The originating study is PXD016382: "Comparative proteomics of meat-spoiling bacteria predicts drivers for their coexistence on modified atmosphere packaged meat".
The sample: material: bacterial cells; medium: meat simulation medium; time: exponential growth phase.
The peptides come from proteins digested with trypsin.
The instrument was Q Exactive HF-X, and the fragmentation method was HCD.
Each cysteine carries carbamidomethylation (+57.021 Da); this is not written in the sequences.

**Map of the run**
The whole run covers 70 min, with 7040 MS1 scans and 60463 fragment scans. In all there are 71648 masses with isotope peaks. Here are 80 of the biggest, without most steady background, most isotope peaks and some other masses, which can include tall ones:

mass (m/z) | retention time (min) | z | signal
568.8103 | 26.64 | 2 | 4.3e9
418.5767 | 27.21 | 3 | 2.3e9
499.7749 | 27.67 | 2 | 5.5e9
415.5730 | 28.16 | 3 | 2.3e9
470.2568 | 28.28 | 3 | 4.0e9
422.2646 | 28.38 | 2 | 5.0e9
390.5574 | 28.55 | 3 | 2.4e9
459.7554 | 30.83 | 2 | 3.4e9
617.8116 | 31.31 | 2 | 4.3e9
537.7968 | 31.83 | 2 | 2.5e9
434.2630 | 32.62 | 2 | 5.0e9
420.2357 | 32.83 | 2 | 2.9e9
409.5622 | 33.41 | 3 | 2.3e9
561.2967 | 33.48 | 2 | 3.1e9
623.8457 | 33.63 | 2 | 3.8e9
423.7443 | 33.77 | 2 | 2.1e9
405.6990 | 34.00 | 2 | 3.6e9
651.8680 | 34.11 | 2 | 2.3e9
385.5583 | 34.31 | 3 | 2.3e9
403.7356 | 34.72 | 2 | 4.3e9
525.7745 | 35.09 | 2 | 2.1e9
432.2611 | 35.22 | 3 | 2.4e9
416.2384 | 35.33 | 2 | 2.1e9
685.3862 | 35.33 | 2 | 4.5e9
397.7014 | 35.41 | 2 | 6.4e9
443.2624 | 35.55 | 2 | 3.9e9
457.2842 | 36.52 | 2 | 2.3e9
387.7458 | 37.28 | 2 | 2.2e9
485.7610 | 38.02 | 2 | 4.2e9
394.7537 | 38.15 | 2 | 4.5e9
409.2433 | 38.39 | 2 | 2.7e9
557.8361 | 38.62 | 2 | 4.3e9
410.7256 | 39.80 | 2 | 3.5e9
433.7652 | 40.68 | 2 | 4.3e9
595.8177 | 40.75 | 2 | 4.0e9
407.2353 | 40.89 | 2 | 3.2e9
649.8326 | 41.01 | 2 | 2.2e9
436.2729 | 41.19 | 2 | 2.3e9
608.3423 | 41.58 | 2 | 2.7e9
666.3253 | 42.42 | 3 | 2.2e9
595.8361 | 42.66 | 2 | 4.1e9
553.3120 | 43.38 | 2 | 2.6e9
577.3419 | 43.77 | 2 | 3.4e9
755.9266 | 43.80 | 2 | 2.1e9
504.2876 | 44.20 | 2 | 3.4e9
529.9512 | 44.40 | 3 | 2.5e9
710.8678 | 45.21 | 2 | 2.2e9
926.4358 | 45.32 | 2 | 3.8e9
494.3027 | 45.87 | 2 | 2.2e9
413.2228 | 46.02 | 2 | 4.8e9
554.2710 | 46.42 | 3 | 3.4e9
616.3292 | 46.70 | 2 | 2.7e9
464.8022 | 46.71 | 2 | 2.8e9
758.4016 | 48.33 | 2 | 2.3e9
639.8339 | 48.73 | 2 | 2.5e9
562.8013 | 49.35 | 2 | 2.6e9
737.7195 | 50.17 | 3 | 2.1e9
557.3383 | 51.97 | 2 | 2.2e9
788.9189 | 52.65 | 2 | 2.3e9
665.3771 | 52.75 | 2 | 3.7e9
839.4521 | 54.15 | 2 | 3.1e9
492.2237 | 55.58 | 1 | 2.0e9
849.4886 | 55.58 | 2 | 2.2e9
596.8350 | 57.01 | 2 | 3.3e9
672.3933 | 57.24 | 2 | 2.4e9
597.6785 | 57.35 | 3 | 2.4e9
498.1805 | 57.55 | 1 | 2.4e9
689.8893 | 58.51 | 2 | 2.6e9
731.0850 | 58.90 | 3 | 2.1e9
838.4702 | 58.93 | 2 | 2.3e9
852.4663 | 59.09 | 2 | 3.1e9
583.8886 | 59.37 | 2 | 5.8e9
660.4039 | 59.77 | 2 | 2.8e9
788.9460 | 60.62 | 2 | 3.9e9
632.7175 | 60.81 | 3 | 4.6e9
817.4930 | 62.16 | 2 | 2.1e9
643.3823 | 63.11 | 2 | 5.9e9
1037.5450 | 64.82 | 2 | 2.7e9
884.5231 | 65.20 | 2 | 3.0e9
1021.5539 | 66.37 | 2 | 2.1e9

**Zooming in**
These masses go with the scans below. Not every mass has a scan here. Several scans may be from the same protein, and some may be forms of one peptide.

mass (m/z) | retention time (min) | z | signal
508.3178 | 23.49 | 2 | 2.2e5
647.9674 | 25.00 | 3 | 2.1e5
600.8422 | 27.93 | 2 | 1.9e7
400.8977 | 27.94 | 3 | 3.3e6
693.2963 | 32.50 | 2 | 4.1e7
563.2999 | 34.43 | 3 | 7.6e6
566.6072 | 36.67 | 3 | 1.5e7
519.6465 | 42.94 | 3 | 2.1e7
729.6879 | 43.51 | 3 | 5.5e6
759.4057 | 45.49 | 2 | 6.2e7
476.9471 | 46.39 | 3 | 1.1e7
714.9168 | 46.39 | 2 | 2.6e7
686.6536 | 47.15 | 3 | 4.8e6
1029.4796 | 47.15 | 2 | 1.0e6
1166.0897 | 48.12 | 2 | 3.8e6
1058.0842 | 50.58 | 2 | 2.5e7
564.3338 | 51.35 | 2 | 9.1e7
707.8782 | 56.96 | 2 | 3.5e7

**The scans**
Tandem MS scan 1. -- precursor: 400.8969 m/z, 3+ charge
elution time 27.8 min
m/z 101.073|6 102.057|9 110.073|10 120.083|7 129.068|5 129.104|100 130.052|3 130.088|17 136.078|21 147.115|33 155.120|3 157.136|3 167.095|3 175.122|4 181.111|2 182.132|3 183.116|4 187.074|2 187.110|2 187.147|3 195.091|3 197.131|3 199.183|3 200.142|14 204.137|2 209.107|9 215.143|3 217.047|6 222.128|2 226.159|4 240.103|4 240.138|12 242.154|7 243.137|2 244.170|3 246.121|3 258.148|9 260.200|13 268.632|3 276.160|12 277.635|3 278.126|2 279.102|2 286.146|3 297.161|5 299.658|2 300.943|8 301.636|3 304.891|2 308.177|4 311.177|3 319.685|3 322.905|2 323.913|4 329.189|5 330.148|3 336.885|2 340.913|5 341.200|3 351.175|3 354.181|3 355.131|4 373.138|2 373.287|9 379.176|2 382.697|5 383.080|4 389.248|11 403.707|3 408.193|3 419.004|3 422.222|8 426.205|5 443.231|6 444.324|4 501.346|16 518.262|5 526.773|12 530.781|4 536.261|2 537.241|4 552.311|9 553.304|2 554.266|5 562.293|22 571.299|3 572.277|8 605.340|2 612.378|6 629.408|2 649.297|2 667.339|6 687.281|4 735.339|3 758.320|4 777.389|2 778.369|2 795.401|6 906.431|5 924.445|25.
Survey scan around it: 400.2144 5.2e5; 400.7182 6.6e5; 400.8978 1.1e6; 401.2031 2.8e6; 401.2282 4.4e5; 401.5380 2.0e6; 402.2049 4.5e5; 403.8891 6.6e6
Candidates:
1. EKGEQQGALLK (confidence 0.99)
Source protein: DUF3533 domain-containing protein (CNY62_10270, A0A291C051)
Fragment ions: [(101.073, "Q immonium"), (102.057, "a1"), (129.104, "y1-18"), (130.088, "y1-17"), (147.115, "y1"), (187.147, "y3^2"), (240.138, "b2-18"), (242.154, "internal-GAL"), (258.148, "b2"), (260.200, "y2"), (277.635, "b5-18^2"), (278.126, "b5-17^2"), (297.161, "b3-18"), (373.287, "y3"), (426.205, "b4-18"), (443.231, "internal-KGEQ"), (444.324, "y4"), (501.346, "y5"), (554.266, "b5-18"), (572.277, "b5"), (612.378, "y6-17"), (629.408, "y6"), (924.445, "b9-17")]

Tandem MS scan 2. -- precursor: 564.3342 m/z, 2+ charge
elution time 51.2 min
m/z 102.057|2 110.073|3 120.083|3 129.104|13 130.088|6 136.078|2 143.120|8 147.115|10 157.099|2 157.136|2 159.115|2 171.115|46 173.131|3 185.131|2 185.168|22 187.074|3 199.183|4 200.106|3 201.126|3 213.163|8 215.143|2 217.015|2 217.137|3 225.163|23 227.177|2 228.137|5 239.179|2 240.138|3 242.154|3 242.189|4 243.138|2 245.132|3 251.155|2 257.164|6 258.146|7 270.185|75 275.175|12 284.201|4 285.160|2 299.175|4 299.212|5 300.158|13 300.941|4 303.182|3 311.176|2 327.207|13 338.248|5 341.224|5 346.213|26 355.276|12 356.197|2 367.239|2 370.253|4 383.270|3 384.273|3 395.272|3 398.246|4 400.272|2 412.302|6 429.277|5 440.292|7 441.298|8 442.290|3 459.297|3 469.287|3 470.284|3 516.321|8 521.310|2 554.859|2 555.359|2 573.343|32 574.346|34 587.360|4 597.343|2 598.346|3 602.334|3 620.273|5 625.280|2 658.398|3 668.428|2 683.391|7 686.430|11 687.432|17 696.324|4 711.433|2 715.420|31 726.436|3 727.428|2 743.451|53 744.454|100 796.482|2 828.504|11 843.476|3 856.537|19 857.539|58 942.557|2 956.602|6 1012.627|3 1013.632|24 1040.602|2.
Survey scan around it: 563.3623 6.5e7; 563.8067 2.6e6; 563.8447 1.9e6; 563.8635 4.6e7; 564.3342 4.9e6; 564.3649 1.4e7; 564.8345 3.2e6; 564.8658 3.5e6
Candidates:
1. ADILGALQAGAK (confidence 0.90)
Source protein: DUF3533 domain-containing protein (CNY62_10270, A0A291C051)
Fragment ions: [(129.104, "y1-18"), (130.088, "y1-17"), (147.115, "y1"), (187.074, "b2"), (201.126, "y2-17"), (257.164, "y3-18"), (258.146, "y3-17"), (275.175, "y3"), (300.158, "b3"), (346.213, "y4"), (587.360, "y6"), (658.398, "y7"), (715.420, "y8"), (828.504, "y9")]
Likely interfering peptide: IGVIGLGGIAQK, 2+, precursor 563.36. Ions: b2 171.115, b3 270.185, b4 383.270, b5 440.292, y4 459.297, y5 516.321, y6 573.343, y7 686.430, y8 743.451, y9 856.537, y11 1012.627

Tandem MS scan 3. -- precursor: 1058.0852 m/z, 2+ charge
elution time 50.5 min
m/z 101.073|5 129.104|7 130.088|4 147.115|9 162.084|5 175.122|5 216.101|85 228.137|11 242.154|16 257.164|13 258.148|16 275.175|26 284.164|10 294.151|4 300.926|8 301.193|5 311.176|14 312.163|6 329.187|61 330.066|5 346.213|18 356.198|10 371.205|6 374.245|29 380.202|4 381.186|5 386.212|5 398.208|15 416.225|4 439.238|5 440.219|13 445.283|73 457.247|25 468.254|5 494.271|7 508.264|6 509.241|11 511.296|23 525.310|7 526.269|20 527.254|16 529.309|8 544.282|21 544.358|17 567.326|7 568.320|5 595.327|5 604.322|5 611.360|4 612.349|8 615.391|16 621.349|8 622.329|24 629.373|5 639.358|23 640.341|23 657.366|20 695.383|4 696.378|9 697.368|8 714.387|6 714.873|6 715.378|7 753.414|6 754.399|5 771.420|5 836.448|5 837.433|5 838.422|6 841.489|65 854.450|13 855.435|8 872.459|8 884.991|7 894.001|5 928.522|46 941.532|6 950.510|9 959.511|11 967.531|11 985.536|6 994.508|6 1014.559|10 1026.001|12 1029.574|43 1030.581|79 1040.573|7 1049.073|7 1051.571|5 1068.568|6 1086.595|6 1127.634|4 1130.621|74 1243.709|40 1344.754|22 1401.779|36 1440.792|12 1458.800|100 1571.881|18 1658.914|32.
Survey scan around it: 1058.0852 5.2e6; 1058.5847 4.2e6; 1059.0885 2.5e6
Candidates:
1. TNLQSLGGTLTTSPEAVAVQK (confidence 0.99)
Source protein: DUF3533 domain-containing protein (CNY62_10270, A0A291C051)
Fragment ions: [(101.073, "Q immonium"), (129.104, "y1-18"), (130.088, "y1-17"), (147.115, "y1"), (216.101, "b2"), (228.137, "internal-NL"), (242.154, "internal-LQ"), (257.164, "y2-18"), (258.148, "y2-17"), (275.175, "y2"), (301.193, "a3"), (311.176, "b3-18"), (312.163, "b3-17"), (329.187, "b3"), (356.198, "internal-NLQ"), (374.245, "y3"), (386.212, "internal-QSLG"), (439.238, "b4-18"), (440.219, "b4-17"), (445.283, "y4"), (457.247, "b4"), (468.254, "internal-PEAVA"), (526.269, "b5-18"), (527.254, "b5-17"), (544.282, "b5"), (544.358, "y5"), (615.391, "y6"), (629.373, "a6"), (639.358, "b6-18"), (640.341, "b6-17"), (657.366, "b6"), (696.378, "b7-18"), (714.387, "b7"), (841.489, "y8"), (854.450, "b9-18"), (855.435, "b9-17"), (872.459, "b9"), (884.991, "y18-18^2"), (894.001, "y18^2"), (928.522, "y9"), (941.532, "y19-18^2"), (967.531, "b10-18"), (985.536, "b10"), (1029.574, "y10"), (1049.073, "p-18^2"), (1086.595, "b11"), (1130.621, "y11"), (1243.709, "y12"), (1344.754, "y13"), (1401.779, "y14"), (1440.792, "y15-18"), (1458.800, "y15"), (1571.881, "y16"), (1658.914, "y17")]

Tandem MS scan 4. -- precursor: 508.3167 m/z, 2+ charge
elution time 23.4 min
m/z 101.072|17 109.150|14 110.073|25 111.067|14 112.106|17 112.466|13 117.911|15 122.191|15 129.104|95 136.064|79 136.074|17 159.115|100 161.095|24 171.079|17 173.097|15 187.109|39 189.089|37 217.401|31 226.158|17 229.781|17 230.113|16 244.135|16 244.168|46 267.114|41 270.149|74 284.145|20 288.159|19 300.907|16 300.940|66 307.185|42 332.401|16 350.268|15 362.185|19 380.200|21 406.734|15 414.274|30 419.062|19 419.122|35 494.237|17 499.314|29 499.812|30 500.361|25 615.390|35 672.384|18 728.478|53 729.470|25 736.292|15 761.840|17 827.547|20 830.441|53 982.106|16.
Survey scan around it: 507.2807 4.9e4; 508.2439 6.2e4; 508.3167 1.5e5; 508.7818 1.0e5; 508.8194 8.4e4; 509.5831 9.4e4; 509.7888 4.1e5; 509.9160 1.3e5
Candidates:
1. STVLDKKPK (confidence 0.99)
Source protein: DUF3533 domain-containing protein (CNY62_10270, A0A291C051)
Fragment ions: [(129.104, "y1-18"), (161.095, "a2"), (171.079, "b2-18"), (189.089, "b2"), (226.158, "y2-18"), (244.168, "y2"), (270.149, "b3-18"), (288.159, "b3"), (414.274, "y7^2"), (499.314, "p-18^2"), (499.812, "p-18^2 13C"), (500.361, "y4"), (615.390, "y5"), (728.478, "y6"), (827.547, "y7")]

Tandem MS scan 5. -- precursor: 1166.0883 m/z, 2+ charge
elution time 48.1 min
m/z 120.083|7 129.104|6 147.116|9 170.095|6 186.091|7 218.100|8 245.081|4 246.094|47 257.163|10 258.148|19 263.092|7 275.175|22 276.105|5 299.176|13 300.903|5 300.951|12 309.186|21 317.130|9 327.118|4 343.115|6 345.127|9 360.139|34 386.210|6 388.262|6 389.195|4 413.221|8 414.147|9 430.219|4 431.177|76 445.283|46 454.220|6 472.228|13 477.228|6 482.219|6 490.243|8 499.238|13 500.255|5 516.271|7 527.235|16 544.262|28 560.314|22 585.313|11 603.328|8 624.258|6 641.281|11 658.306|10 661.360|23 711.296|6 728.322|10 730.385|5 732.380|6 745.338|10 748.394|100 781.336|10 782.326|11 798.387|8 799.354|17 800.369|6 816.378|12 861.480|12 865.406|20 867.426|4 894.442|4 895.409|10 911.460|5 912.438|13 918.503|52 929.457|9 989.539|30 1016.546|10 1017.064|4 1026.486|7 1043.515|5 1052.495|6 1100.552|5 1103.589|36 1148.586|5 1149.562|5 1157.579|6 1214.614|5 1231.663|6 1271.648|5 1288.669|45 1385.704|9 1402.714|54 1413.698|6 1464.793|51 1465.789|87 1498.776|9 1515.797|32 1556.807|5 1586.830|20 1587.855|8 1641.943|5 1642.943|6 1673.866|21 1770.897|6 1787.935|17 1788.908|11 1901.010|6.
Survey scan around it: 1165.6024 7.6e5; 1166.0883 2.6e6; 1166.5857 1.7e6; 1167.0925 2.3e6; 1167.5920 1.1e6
Candidates:
1. NMNALNSALNGQNAGISTDGIQK (confidence 0.99)
Source protein: DUF3533 domain-containing protein (CNY62_10270, A0A291C051)
Fragment ions: [(129.104, "y1-18"), (147.116, "y1"), (186.091, "internal-NA"), (218.100, "a2"), (246.094, "b2"), (257.163, "y2-18"), (258.148, "y2-17"), (275.175, "y2"), (299.176, "internal-NAL"), (317.130, "internal-MNA"), (343.115, "b3-17"), (360.139, "b3"), (386.210, "internal-ALNS"), (388.262, "y3"), (413.221, "internal-NALN"), (414.147, "b4-17"), (430.219, "internal-MNAL"), (431.177, "b4"), (445.283, "y4"), (527.235, "b5-17"), (544.262, "b5"), (560.314, "y5"), (641.281, "b6-17"), (658.306, "b6"), (661.360, "y6"), (730.385, "y7-18"), (745.338, "b7"), (748.394, "y7"), (799.354, "b8-17"), (816.378, "b8"), (861.480, "y8"), (911.460, "b9-18"), (912.438, "b9-17"), (918.503, "y9"), (929.457, "b9"), (989.539, "y10"), (1026.486, "b10-17"), (1043.515, "b10"), (1100.552, "y22-17^2"), (1103.589, "y11"), (1157.579, "p-17^2"), (1214.614, "y12-17"), (1271.648, "y13-17"), (1288.669, "y13"), (1402.714, "y14"), (1498.776, "y15-17"), (1515.797, "y15"), (1586.830, "y16"), (1673.866, "y17"), (1770.897, "y18-17"), (1901.010, "y19")]

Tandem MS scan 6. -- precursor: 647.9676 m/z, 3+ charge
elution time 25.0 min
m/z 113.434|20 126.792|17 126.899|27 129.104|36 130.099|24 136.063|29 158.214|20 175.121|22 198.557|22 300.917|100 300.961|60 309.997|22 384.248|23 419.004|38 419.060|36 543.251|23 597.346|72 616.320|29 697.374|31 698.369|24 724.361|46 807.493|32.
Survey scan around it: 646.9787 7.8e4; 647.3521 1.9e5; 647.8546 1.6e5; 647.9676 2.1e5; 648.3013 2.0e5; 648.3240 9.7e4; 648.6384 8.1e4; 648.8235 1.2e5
Candidates: unknown

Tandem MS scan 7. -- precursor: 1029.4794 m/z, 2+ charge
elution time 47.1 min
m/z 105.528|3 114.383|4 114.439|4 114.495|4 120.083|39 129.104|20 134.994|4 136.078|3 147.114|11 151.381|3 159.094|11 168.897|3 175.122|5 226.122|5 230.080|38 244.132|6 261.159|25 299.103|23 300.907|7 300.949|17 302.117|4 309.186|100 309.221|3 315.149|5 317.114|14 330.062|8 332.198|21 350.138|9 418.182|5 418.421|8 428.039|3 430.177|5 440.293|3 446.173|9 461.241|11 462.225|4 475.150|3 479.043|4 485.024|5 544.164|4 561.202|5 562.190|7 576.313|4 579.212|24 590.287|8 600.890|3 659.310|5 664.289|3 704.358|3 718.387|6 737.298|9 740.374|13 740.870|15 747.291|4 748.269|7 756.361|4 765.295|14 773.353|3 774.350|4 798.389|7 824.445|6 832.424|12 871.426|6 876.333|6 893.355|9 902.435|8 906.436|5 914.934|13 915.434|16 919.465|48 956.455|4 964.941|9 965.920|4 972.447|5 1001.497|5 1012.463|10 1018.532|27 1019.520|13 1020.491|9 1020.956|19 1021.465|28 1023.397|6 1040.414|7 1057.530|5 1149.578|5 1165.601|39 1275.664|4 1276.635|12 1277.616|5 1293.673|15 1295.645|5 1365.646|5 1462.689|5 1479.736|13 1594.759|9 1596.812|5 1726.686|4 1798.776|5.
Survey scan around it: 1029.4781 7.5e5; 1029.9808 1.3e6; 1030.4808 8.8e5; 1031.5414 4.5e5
Candidates:
1. NDSFDWQFVSNKEEANK (confidence 0.99)
Source protein: DUF3533 domain-containing protein (CNY62_10270, A0A291C051)
Fragment ions: [(120.083, "F immonium"), (129.104, "y1-18"), (147.114, "y1"), (159.094, "W immonium"), (230.080, "b2"), (244.132, "y2-17"), (261.159, "y2"), (299.103, "b3-18"), (302.117, "internal-DW"), (315.149, "internal-WQ"), (317.114, "b3"), (332.198, "y3"), (350.138, "internal-DSF"), (430.177, "internal-DWQ"), (446.173, "b4-18"), (461.241, "y4"), (561.202, "b5-18"), (562.190, "b5-17"), (579.212, "b5"), (590.287, "y5"), (718.387, "y6"), (737.298, "a6"), (740.374, "y12^2"), (740.870, "y12^2 13C"), (747.291, "b6-18"), (748.269, "b6-17"), (765.295, "b6"), (832.424, "y7"), (871.426, "y14^2"), (876.333, "b7-17"), (893.355, "b7"), (902.435, "y8-17"), (906.436, "y15-17^2"), (914.934, "y15^2"), (915.434, "y15^2 13C"), (919.465, "y8"), (972.447, "y16^2"), (1001.497, "y9-17"), (1018.532, "y9"), (1020.956, "p-17^2"), (1021.465, "p-17^2 13C"), (1023.397, "b8-17"), (1040.414, "b8"), (1165.601, "y10"), (1275.664, "y11-18"), (1276.635, "y11-17"), (1293.673, "y11"), (1479.736, "y12"), (1594.759, "y13")]

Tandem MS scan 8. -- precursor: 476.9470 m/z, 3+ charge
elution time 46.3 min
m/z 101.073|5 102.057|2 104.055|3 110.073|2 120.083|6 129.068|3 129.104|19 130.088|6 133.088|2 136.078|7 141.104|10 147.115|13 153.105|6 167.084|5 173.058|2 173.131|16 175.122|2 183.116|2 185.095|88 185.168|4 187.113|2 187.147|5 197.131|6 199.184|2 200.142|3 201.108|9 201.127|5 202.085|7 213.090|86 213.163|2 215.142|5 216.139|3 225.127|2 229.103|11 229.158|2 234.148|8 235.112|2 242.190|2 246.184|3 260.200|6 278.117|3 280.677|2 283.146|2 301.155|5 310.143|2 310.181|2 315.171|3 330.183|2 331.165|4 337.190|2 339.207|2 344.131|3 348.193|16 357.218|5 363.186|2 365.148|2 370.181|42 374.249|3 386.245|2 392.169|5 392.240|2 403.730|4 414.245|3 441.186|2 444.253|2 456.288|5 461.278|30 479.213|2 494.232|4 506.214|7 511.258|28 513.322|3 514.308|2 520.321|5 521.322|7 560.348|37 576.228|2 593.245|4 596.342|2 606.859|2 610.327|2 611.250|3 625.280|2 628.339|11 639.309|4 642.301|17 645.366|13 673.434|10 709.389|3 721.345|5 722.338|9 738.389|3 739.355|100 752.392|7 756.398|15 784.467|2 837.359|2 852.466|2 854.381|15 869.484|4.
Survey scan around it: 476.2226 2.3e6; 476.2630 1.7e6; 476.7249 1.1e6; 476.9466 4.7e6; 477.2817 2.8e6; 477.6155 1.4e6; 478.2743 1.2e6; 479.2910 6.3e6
Candidates:
1. KLDVGDQLVSNLK (confidence 0.99)
Source protein: DUF3533 domain-containing protein (CNY62_10270, A0A291C051)
Fragment ions: [(101.073, "Q immonium"), (129.104, "y1-18"), (130.088, "y1-17"), (147.115, "y1"), (242.190, "b2"), (260.200, "y2"), (280.677, "y5^2"), (283.146, "internal-VSN-18"), (301.155, "internal-VSN"), (315.171, "internal-SNL"), (339.207, "b3-18"), (357.218, "b3"), (374.249, "y3"), (444.253, "y4-17"), (456.288, "b4"), (461.278, "y4"), (560.348, "y5"), (610.327, "b6-18"), (628.339, "b6"), (673.434, "y6"), (738.389, "b7-18"), (756.398, "b7"), (784.467, "y7-17"), (852.466, "b8-17"), (869.484, "b8")]

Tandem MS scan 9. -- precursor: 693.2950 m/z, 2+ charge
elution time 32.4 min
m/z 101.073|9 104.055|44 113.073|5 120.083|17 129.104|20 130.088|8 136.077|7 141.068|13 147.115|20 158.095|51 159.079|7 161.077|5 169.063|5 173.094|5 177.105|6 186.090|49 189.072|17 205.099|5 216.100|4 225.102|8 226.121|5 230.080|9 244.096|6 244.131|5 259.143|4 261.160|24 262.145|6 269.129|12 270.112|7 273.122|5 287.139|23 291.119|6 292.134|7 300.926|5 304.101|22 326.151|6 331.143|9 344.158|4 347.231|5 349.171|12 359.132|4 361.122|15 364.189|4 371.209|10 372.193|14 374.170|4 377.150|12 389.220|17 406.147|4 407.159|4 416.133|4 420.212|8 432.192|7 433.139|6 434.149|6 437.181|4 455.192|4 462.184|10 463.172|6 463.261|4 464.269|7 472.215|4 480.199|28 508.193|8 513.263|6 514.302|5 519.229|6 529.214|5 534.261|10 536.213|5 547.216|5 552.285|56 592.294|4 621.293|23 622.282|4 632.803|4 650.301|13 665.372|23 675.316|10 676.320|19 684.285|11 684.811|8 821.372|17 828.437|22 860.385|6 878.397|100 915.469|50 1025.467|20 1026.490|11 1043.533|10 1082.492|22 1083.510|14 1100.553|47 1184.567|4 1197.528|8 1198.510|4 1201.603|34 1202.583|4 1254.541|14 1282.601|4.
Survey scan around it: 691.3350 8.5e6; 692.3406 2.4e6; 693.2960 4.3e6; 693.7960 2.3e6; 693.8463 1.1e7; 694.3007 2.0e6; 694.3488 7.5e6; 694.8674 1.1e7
Candidates:
1. MGDGFGEASNASDK (confidence 0.99)
Source protein: DUF3533 domain-containing protein (CNY62_10270, A0A291C051)
Fragment ions: [(104.055, "M immonium"), (120.083, "F immonium"), (129.104, "y1-18"), (130.088, "y1-17"), (147.115, "y1"), (161.077, "a2"), (189.072, "b2"), (230.080, "internal-GDG"), (244.131, "y2-18"), (262.145, "y2"), (273.122, "internal-ASN"), (304.101, "b3"), (361.122, "b4"), (377.150, "internal-GDGF"), (420.212, "y4"), (480.199, "a5"), (508.193, "b5"), (534.261, "y5"), (621.293, "y6"), (684.285, "p-18^2"), (821.372, "y8"), (860.385, "y9-18"), (878.397, "y9"), (1025.467, "y10"), (1082.492, "y11"), (1197.528, "y12"), (1254.541, "y13")]

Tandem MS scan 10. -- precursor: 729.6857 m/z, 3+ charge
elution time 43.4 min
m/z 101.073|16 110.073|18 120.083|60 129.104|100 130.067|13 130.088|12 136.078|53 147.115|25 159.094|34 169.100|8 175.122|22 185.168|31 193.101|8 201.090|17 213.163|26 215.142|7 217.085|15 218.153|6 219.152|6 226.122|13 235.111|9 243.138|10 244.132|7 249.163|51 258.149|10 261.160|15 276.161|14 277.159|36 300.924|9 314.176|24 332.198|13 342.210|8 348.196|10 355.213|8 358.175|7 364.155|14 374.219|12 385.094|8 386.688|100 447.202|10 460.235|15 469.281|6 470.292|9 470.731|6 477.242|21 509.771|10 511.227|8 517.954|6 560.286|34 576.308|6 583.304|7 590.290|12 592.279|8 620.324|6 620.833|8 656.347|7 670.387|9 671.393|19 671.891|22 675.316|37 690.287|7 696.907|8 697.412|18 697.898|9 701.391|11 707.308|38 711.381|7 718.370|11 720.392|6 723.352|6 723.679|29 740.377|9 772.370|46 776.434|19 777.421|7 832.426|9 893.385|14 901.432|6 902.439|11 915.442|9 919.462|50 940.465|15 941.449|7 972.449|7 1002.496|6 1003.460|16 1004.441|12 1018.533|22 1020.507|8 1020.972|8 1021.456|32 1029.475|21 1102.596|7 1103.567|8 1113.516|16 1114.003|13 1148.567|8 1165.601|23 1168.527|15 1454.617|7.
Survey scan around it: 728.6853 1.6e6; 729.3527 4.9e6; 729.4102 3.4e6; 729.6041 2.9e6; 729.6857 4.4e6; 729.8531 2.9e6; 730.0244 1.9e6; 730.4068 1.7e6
Candidates:
1. KNDSFDWQFVSNKEEANK with an M+1 precursor (confidence 0.99)
Source protein: DUF3533 domain-containing protein (CNY62_10270, A0A291C051)
Fragment ions: [(101.073, "Q immonium"), (120.083, "F immonium"), (129.104, "y1-18"), (130.088, "y1-17"), (147.115, "y1"), (159.094, "W immonium"), (226.122, "b2-17"), (244.132, "y2-17"), (261.160, "y2"), (332.198, "y3"), (358.175, "b3"), (447.202, "b7^2"), (460.235, "y8^2"), (509.771, "y9^2"), (511.227, "b8^2"), (583.304, "y10^2"), (590.290, "y5"), (592.279, "b5"), (690.287, "b6-17"), (707.308, "b6"), (723.352, "p-18^3"), (723.679, "p-17^3"), (740.377, "y12^2"), (832.426, "y7"), (893.385, "b7"), (902.439, "y8-17"), (919.462, "y8"), (972.449, "y16^2"), (1004.441, "b8-17"), (1018.533, "y9"), (1020.972, "y17-17^2"), (1021.456, "b8"), (1029.475, "y17^2"), (1148.567, "y10-17"), (1165.601, "y10"), (1168.527, "b9")]

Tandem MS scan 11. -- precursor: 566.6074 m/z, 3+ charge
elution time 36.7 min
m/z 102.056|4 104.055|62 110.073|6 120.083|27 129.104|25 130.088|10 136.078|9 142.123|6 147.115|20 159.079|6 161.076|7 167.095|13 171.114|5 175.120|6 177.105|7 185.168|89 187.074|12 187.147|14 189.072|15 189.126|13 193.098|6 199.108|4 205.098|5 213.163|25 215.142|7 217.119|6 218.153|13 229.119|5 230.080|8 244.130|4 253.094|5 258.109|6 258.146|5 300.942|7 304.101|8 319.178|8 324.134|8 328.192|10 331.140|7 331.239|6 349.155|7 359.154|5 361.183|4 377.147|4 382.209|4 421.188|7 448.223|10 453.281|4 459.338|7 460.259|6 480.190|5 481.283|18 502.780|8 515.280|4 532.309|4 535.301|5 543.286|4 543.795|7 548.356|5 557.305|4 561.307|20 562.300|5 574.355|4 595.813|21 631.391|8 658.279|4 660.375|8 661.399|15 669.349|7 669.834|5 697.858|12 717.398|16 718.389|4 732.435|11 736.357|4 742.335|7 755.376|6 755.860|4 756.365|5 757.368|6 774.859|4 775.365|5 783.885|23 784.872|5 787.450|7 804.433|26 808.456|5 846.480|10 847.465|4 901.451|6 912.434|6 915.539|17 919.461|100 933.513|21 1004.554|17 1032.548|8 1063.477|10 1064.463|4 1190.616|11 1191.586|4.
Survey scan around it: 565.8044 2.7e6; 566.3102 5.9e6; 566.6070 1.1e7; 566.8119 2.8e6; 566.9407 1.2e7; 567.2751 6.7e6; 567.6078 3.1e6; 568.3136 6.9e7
Against scan 9, the neutral mass is about 312.22 Da heavier. Recurring here: that scan's b2, b3 and y1. Shifted by that mass: that scan's y4 to 732.435 (y7 here), y5 to 846.480 (y8 here), y6 to 933.513 (y9 here), y9 to 1190.616 (y12 here).
Candidates:
1. MGDGFGEASNASDKLAK (confidence 0.99)
Source protein: DUF3533 domain-containing protein (CNY62_10270, A0A291C051)
Fragment ions: [(102.056, "E immonium"), (104.055, "M immonium"), (120.083, "F immonium"), (129.104, "y1-18"), (130.088, "y1-17"), (147.115, "y1"), (161.076, "a2"), (189.072, "b2"), (218.153, "y2"), (230.080, "internal-GDG"), (304.101, "b3"), (331.239, "y3"), (459.338, "y4"), (502.780, "y10^2"), (595.813, "y12^2"), (661.399, "y6"), (669.349, "y13^2"), (697.858, "y14^2"), (732.435, "y7"), (755.376, "y15^2"), (775.365, "y16-17^2"), (783.885, "y16^2"), (846.480, "y8"), (933.513, "y9"), (1004.554, "y10"), (1190.616, "y12")]
Likely interfering peptide: VIDSGVIEGSR, 2+, precursor 566.31. Ions: b2 213.163, y3 319.178, b3 328.192, y4 448.223, y5 561.307, y6 660.375, y7 717.398, y8 804.433, y9 919.461, y10 1032.548

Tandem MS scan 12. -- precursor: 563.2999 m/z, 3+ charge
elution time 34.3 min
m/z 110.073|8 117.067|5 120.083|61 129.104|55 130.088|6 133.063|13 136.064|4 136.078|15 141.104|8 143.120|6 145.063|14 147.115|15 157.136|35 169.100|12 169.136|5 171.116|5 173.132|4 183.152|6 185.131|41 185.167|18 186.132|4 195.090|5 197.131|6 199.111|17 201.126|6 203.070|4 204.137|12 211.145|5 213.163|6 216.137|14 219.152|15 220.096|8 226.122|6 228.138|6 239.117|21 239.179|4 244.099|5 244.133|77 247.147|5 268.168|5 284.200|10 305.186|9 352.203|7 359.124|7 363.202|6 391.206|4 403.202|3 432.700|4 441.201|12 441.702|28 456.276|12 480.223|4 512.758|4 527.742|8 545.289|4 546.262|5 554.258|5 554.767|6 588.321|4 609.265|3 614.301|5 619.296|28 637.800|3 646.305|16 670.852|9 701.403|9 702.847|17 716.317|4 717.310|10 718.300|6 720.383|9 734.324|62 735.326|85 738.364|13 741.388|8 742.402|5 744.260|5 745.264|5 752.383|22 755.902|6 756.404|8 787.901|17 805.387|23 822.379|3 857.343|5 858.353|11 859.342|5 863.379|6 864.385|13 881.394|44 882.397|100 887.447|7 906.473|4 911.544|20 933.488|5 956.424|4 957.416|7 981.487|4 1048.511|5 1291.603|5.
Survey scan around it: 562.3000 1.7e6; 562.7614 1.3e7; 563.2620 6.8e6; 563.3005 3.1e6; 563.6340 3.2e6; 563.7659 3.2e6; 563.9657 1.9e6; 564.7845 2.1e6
Candidates:
1. IAVINEDKPVEM[Oxidation]EGK (confidence 0.99)
Source protein: DUF3533 domain-containing protein (CNY62_10270, A0A291C051)
Fragment ions: [(129.104, "y1-18"), (130.088, "y1-17"), (147.115, "y1"), (157.136, "a2"), (185.131, "b2"), (186.132, "b2 13C"), (204.137, "y2"), (284.200, "b3"), (480.223, "y4"), (609.265, "y5"), (614.301, "y11-64^2"), (646.305, "y11^2"), (670.852, "y12-64^2"), (702.847, "y12^2"), (720.383, "y13-64^2"), (741.388, "y7-64"), (752.383, "y13^2"), (755.902, "y14-64^2"), (756.404, "y14-64^2 13C"), (787.901, "y14^2"), (805.387, "y7"), (933.488, "y8"), (1048.511, "y9"), (1291.603, "y11")]

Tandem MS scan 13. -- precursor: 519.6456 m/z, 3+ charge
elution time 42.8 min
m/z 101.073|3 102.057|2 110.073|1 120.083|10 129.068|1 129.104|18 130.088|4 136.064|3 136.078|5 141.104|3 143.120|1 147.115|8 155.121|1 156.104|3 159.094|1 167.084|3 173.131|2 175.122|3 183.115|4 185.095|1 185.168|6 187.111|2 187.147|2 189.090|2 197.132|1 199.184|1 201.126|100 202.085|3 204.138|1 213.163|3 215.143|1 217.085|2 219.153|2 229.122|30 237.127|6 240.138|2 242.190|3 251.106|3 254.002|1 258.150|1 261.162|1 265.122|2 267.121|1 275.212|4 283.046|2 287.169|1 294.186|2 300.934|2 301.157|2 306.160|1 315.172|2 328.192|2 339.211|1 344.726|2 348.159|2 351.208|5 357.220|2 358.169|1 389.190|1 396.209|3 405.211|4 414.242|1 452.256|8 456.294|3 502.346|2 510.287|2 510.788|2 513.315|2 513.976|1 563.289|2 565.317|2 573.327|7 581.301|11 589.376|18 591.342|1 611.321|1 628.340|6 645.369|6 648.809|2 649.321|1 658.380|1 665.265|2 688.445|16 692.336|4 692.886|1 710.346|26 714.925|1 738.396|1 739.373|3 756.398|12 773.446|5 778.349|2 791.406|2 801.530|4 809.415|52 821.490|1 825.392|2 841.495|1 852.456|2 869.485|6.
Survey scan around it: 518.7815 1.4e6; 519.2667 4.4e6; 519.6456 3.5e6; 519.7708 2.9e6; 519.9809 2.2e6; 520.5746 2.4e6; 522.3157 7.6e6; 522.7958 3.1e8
Compared with scan 8, this peptide measures about 128.10 Da heavier. The peaks in common include that scan's b2, b3, b6, b7, b8 and y1. Moved by the same mass, divided by the ion's charge: that scan's y3 to 502.346 (y4 here), y4 to 589.376 (y5 here), y5 to 688.445 (y6 here), y5^2 to 344.726 (y6^2 here), y6 to 801.530 (y7 here).
Candidates:
1. KLDVGDQLVSNLKK (confidence 0.99)
Source protein: DUF3533 domain-containing protein (CNY62_10270, A0A291C051)
Fragment ions: [(101.073, "Q immonium"), (129.104, "y1-18"), (130.088, "y1-17"), (147.115, "y1"), (242.190, "b2"), (275.212, "y2"), (306.160, "b6-17^2"), (339.211, "b3-18"), (344.726, "y6^2"), (357.220, "b3"), (456.294, "y8-18^2"), (502.346, "y4"), (513.315, "b5"), (513.976, "p-17^3"), (589.376, "y5"), (628.340, "b6"), (658.380, "y12^2"), (688.445, "y6"), (738.396, "b7-18"), (739.373, "b7-17"), (756.398, "b7"), (801.530, "y7"), (841.495, "a8"), (852.456, "b8-17"), (869.485, "b8")]

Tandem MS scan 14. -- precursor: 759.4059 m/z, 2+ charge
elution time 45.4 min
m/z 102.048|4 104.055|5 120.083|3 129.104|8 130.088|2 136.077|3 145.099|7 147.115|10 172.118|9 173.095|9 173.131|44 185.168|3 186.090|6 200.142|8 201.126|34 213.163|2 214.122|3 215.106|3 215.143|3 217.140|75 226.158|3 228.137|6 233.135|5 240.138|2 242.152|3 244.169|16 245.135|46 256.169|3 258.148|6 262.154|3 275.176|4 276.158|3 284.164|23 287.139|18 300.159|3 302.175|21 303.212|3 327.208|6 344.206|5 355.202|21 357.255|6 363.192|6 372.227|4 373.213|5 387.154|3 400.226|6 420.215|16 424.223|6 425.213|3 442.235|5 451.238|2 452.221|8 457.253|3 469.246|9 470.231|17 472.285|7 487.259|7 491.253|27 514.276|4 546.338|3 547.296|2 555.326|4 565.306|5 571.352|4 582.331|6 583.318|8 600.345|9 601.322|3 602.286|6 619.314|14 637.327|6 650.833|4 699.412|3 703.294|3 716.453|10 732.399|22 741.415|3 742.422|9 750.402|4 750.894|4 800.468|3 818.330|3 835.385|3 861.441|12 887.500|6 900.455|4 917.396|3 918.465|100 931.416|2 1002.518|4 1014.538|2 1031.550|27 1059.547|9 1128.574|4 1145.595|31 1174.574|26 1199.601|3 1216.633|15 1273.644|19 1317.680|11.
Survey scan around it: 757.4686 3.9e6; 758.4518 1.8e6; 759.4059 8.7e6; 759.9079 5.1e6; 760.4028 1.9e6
Candidates:
1. SLTANLGELQAGSEK (confidence 0.99)
Source protein: DUF3533 domain-containing protein (CNY62_10270, A0A291C051)
Fragment ions: [(129.104, "y1-18"), (130.088, "y1-17"), (145.099, "internal-TA-28"), (147.115, "y1"), (173.095, "internal-TA"), (173.131, "a2"), (186.090, "internal-AN"), (200.142, "internal-NL-28"), (201.126, "b2"), (215.143, "internal-LT"), (228.137, "internal-NL"), (242.152, "internal-LQ"), (258.148, "y2-18"), (276.158, "y2"), (284.164, "b3-18"), (287.139, "internal-TAN"), (300.159, "internal-LGE"), (302.175, "b3"), (355.202, "b4-18"), (363.192, "y3"), (373.213, "b4"), (400.226, "internal-LTAN"), (420.215, "y4"), (442.235, "internal-ELQA"), (469.246, "b5-18"), (470.231, "b5-17"), (487.259, "b5"), (491.253, "y5"), (582.331, "b6-18"), (583.318, "b6-17"), (600.345, "b6"), (602.286, "y6-17"), (619.314, "y6"), (650.833, "y13-17^2"), (732.399, "y7"), (750.402, "p-18^2"), (750.894, "p-17^2"), (861.441, "y8"), (900.455, "y9-18"), (918.465, "y9"), (1031.550, "y10"), (1128.574, "y11-17"), (1145.595, "y11"), (1199.601, "y12-17"), (1216.633, "y12"), (1317.680, "y13")]

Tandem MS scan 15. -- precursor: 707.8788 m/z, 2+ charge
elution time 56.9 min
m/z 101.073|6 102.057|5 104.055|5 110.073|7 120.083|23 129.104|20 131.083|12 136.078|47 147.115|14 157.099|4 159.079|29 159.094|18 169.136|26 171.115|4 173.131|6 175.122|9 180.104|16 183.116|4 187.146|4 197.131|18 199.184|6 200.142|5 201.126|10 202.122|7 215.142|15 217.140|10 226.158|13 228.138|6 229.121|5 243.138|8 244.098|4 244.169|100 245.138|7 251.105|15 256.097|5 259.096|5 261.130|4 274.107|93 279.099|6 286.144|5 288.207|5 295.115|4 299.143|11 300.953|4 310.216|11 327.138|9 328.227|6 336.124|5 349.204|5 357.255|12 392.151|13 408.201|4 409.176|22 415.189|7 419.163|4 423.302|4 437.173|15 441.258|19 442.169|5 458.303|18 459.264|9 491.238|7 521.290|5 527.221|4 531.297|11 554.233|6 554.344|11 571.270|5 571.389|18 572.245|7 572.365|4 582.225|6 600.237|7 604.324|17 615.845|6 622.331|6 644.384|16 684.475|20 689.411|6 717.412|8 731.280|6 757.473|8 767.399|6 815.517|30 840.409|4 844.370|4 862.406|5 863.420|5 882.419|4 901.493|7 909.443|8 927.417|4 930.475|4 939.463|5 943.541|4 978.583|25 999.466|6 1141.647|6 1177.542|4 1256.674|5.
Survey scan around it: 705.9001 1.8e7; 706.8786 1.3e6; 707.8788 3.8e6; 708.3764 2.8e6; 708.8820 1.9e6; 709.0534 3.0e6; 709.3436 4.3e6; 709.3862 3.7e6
Candidates:
1. TGDYYMIITIPK (confidence 0.99)
Source protein: DUF3533 domain-containing protein (CNY62_10270, A0A291C051)
Fragment ions: [(104.055, "M immonium"), (129.104, "y1-18"), (131.083, "a2"), (136.078, "Y immonium"), (147.115, "y1"), (159.079, "b2"), (187.146, "internal-IT-28"), (197.131, "internal-IT-18"), (215.142, "internal-IT"), (226.158, "y2-18"), (244.169, "y2"), (256.097, "b3-18"), (274.107, "b3"), (295.115, "internal-YM"), (299.143, "internal-YY-28"), (310.216, "internal-IIT-18"), (327.138, "internal-YY"), (328.227, "internal-IIT"), (336.124, "internal-GDY"), (357.255, "y3"), (408.201, "internal-YMI"), (409.176, "a4"), (419.163, "b4-18"), (437.173, "b4"), (442.169, "internal-DYY"), (458.303, "y4"), (521.290, "internal-YMII"), (571.270, "internal-YYMI"), (571.389, "y5"), (572.245, "a5"), (582.225, "b5-18"), (600.237, "b5"), (684.475, "y6"), (731.280, "b6"), (815.517, "y7"), (844.370, "b7"), (978.583, "y8"), (1141.647, "y9"), (1256.674, "y10")]

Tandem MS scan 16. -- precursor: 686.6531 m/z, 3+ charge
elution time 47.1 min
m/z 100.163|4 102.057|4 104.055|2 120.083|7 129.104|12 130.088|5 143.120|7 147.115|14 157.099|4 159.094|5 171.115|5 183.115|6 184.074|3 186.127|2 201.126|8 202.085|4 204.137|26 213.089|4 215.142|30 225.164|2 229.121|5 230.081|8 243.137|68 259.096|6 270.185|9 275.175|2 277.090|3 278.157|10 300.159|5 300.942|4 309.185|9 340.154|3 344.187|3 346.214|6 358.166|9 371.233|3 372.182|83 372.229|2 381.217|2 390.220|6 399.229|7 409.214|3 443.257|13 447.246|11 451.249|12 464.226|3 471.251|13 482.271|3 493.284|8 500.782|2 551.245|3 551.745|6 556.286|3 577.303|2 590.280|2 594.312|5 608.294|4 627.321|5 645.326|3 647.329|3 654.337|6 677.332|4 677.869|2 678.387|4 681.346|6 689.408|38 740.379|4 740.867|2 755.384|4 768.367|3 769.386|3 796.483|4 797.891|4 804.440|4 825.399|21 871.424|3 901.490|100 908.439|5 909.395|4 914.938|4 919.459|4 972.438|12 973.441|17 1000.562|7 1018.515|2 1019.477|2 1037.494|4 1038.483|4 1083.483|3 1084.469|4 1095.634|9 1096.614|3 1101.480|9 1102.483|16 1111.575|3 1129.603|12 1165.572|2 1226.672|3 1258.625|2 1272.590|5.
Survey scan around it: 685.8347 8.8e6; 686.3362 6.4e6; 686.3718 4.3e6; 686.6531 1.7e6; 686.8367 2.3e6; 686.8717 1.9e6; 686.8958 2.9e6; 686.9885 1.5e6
The same neutral mass as scan 7, at another charge and at about the same time. Shared peaks include scan 7's y1, y5, y8, y9, y12^2, y14^2, y15^2 and y16^2.
Candidates:
1. NDSFDWQFVSNKEEANK (confidence 0.90)
Source protein: DUF3533 domain-containing protein (CNY62_10270, A0A291C051)
Fragment ions: [(102.057, "E immonium"), (120.083, "F immonium"), (129.104, "y1-18"), (130.088, "y1-17"), (147.115, "y1"), (159.094, "W immonium"), (202.085, "a2"), (230.081, "b2"), (590.280, "y5"), (647.329, "y11^2"), (740.379, "y12^2"), (797.891, "y13^2"), (871.424, "y14^2"), (914.938, "y15^2"), (919.459, "y8"), (972.438, "y16^2"), (1018.515, "y9"), (1165.572, "y10")]
Likely interfering peptide: IEEVPDPVFAQK, 2+, precursor 686.37. Ions: b2 243.137, y2 275.175, y3 346.214, b3 372.182, b4 471.251, y4 493.284, y6 689.408, y8 901.490, y9 1000.562, y10 1129.603

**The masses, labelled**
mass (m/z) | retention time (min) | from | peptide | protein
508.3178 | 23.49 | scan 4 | STVLDKKPK | DUF3533 domain-containing protein (A0A291C051)
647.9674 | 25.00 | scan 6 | unlabelled | -
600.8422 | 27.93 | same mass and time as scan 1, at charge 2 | EKGEQQGALLK | DUF3533 domain-containing protein (A0A291C051)
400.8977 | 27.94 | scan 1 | EKGEQQGALLK | DUF3533 domain-containing protein (A0A291C051)
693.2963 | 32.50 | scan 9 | MGDGFGEASNASDK | DUF3533 domain-containing protein (A0A291C051)
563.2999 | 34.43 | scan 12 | IAVINEDKPVEM[Oxidation]EGK | DUF3533 domain-containing protein (A0A291C051)
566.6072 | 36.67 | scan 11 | MGDGFGEASNASDKLAK | DUF3533 domain-containing protein (A0A291C051)
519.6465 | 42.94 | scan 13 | KLDVGDQLVSNLKK | DUF3533 domain-containing protein (A0A291C051)
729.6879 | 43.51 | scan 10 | KNDSFDWQFVSNKEEANK with an M+1 precursor | DUF3533 domain-containing protein (A0A291C051)
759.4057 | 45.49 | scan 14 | SLTANLGELQAGSEK | DUF3533 domain-containing protein (A0A291C051)
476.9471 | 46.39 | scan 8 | KLDVGDQLVSNLK | DUF3533 domain-containing protein (A0A291C051)
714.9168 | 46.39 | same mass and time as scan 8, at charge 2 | KLDVGDQLVSNLK | DUF3533 domain-containing protein (A0A291C051)
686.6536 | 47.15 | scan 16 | NDSFDWQFVSNKEEANK | DUF3533 domain-containing protein (A0A291C051)
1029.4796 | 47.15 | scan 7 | NDSFDWQFVSNKEEANK | DUF3533 domain-containing protein (A0A291C051)
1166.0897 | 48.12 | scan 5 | NMNALNSALNGQNAGISTDGIQK | DUF3533 domain-containing protein (A0A291C051)
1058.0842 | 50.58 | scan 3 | TNLQSLGGTLTTSPEAVAVQK | DUF3533 domain-containing protein (A0A291C051)
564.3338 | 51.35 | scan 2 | ADILGALQAGAK | DUF3533 domain-containing protein (A0A291C051)
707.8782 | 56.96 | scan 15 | TGDYYMIITIPK | DUF3533 domain-containing protein (A0A291C051)

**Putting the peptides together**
- Scans 1, 2, 3, 4, 5, 7, 8, 9, 10, 11, 12, 13, 14, 15 and 16: 14 peptides of DUF3533 domain-containing protein (CNY62_10270, A0A291C051). These scans cover residues 52-97, 101-112, 119-127, 177-193, 344-358, 385-407, 414-434 and 447-469 of its 939 residues.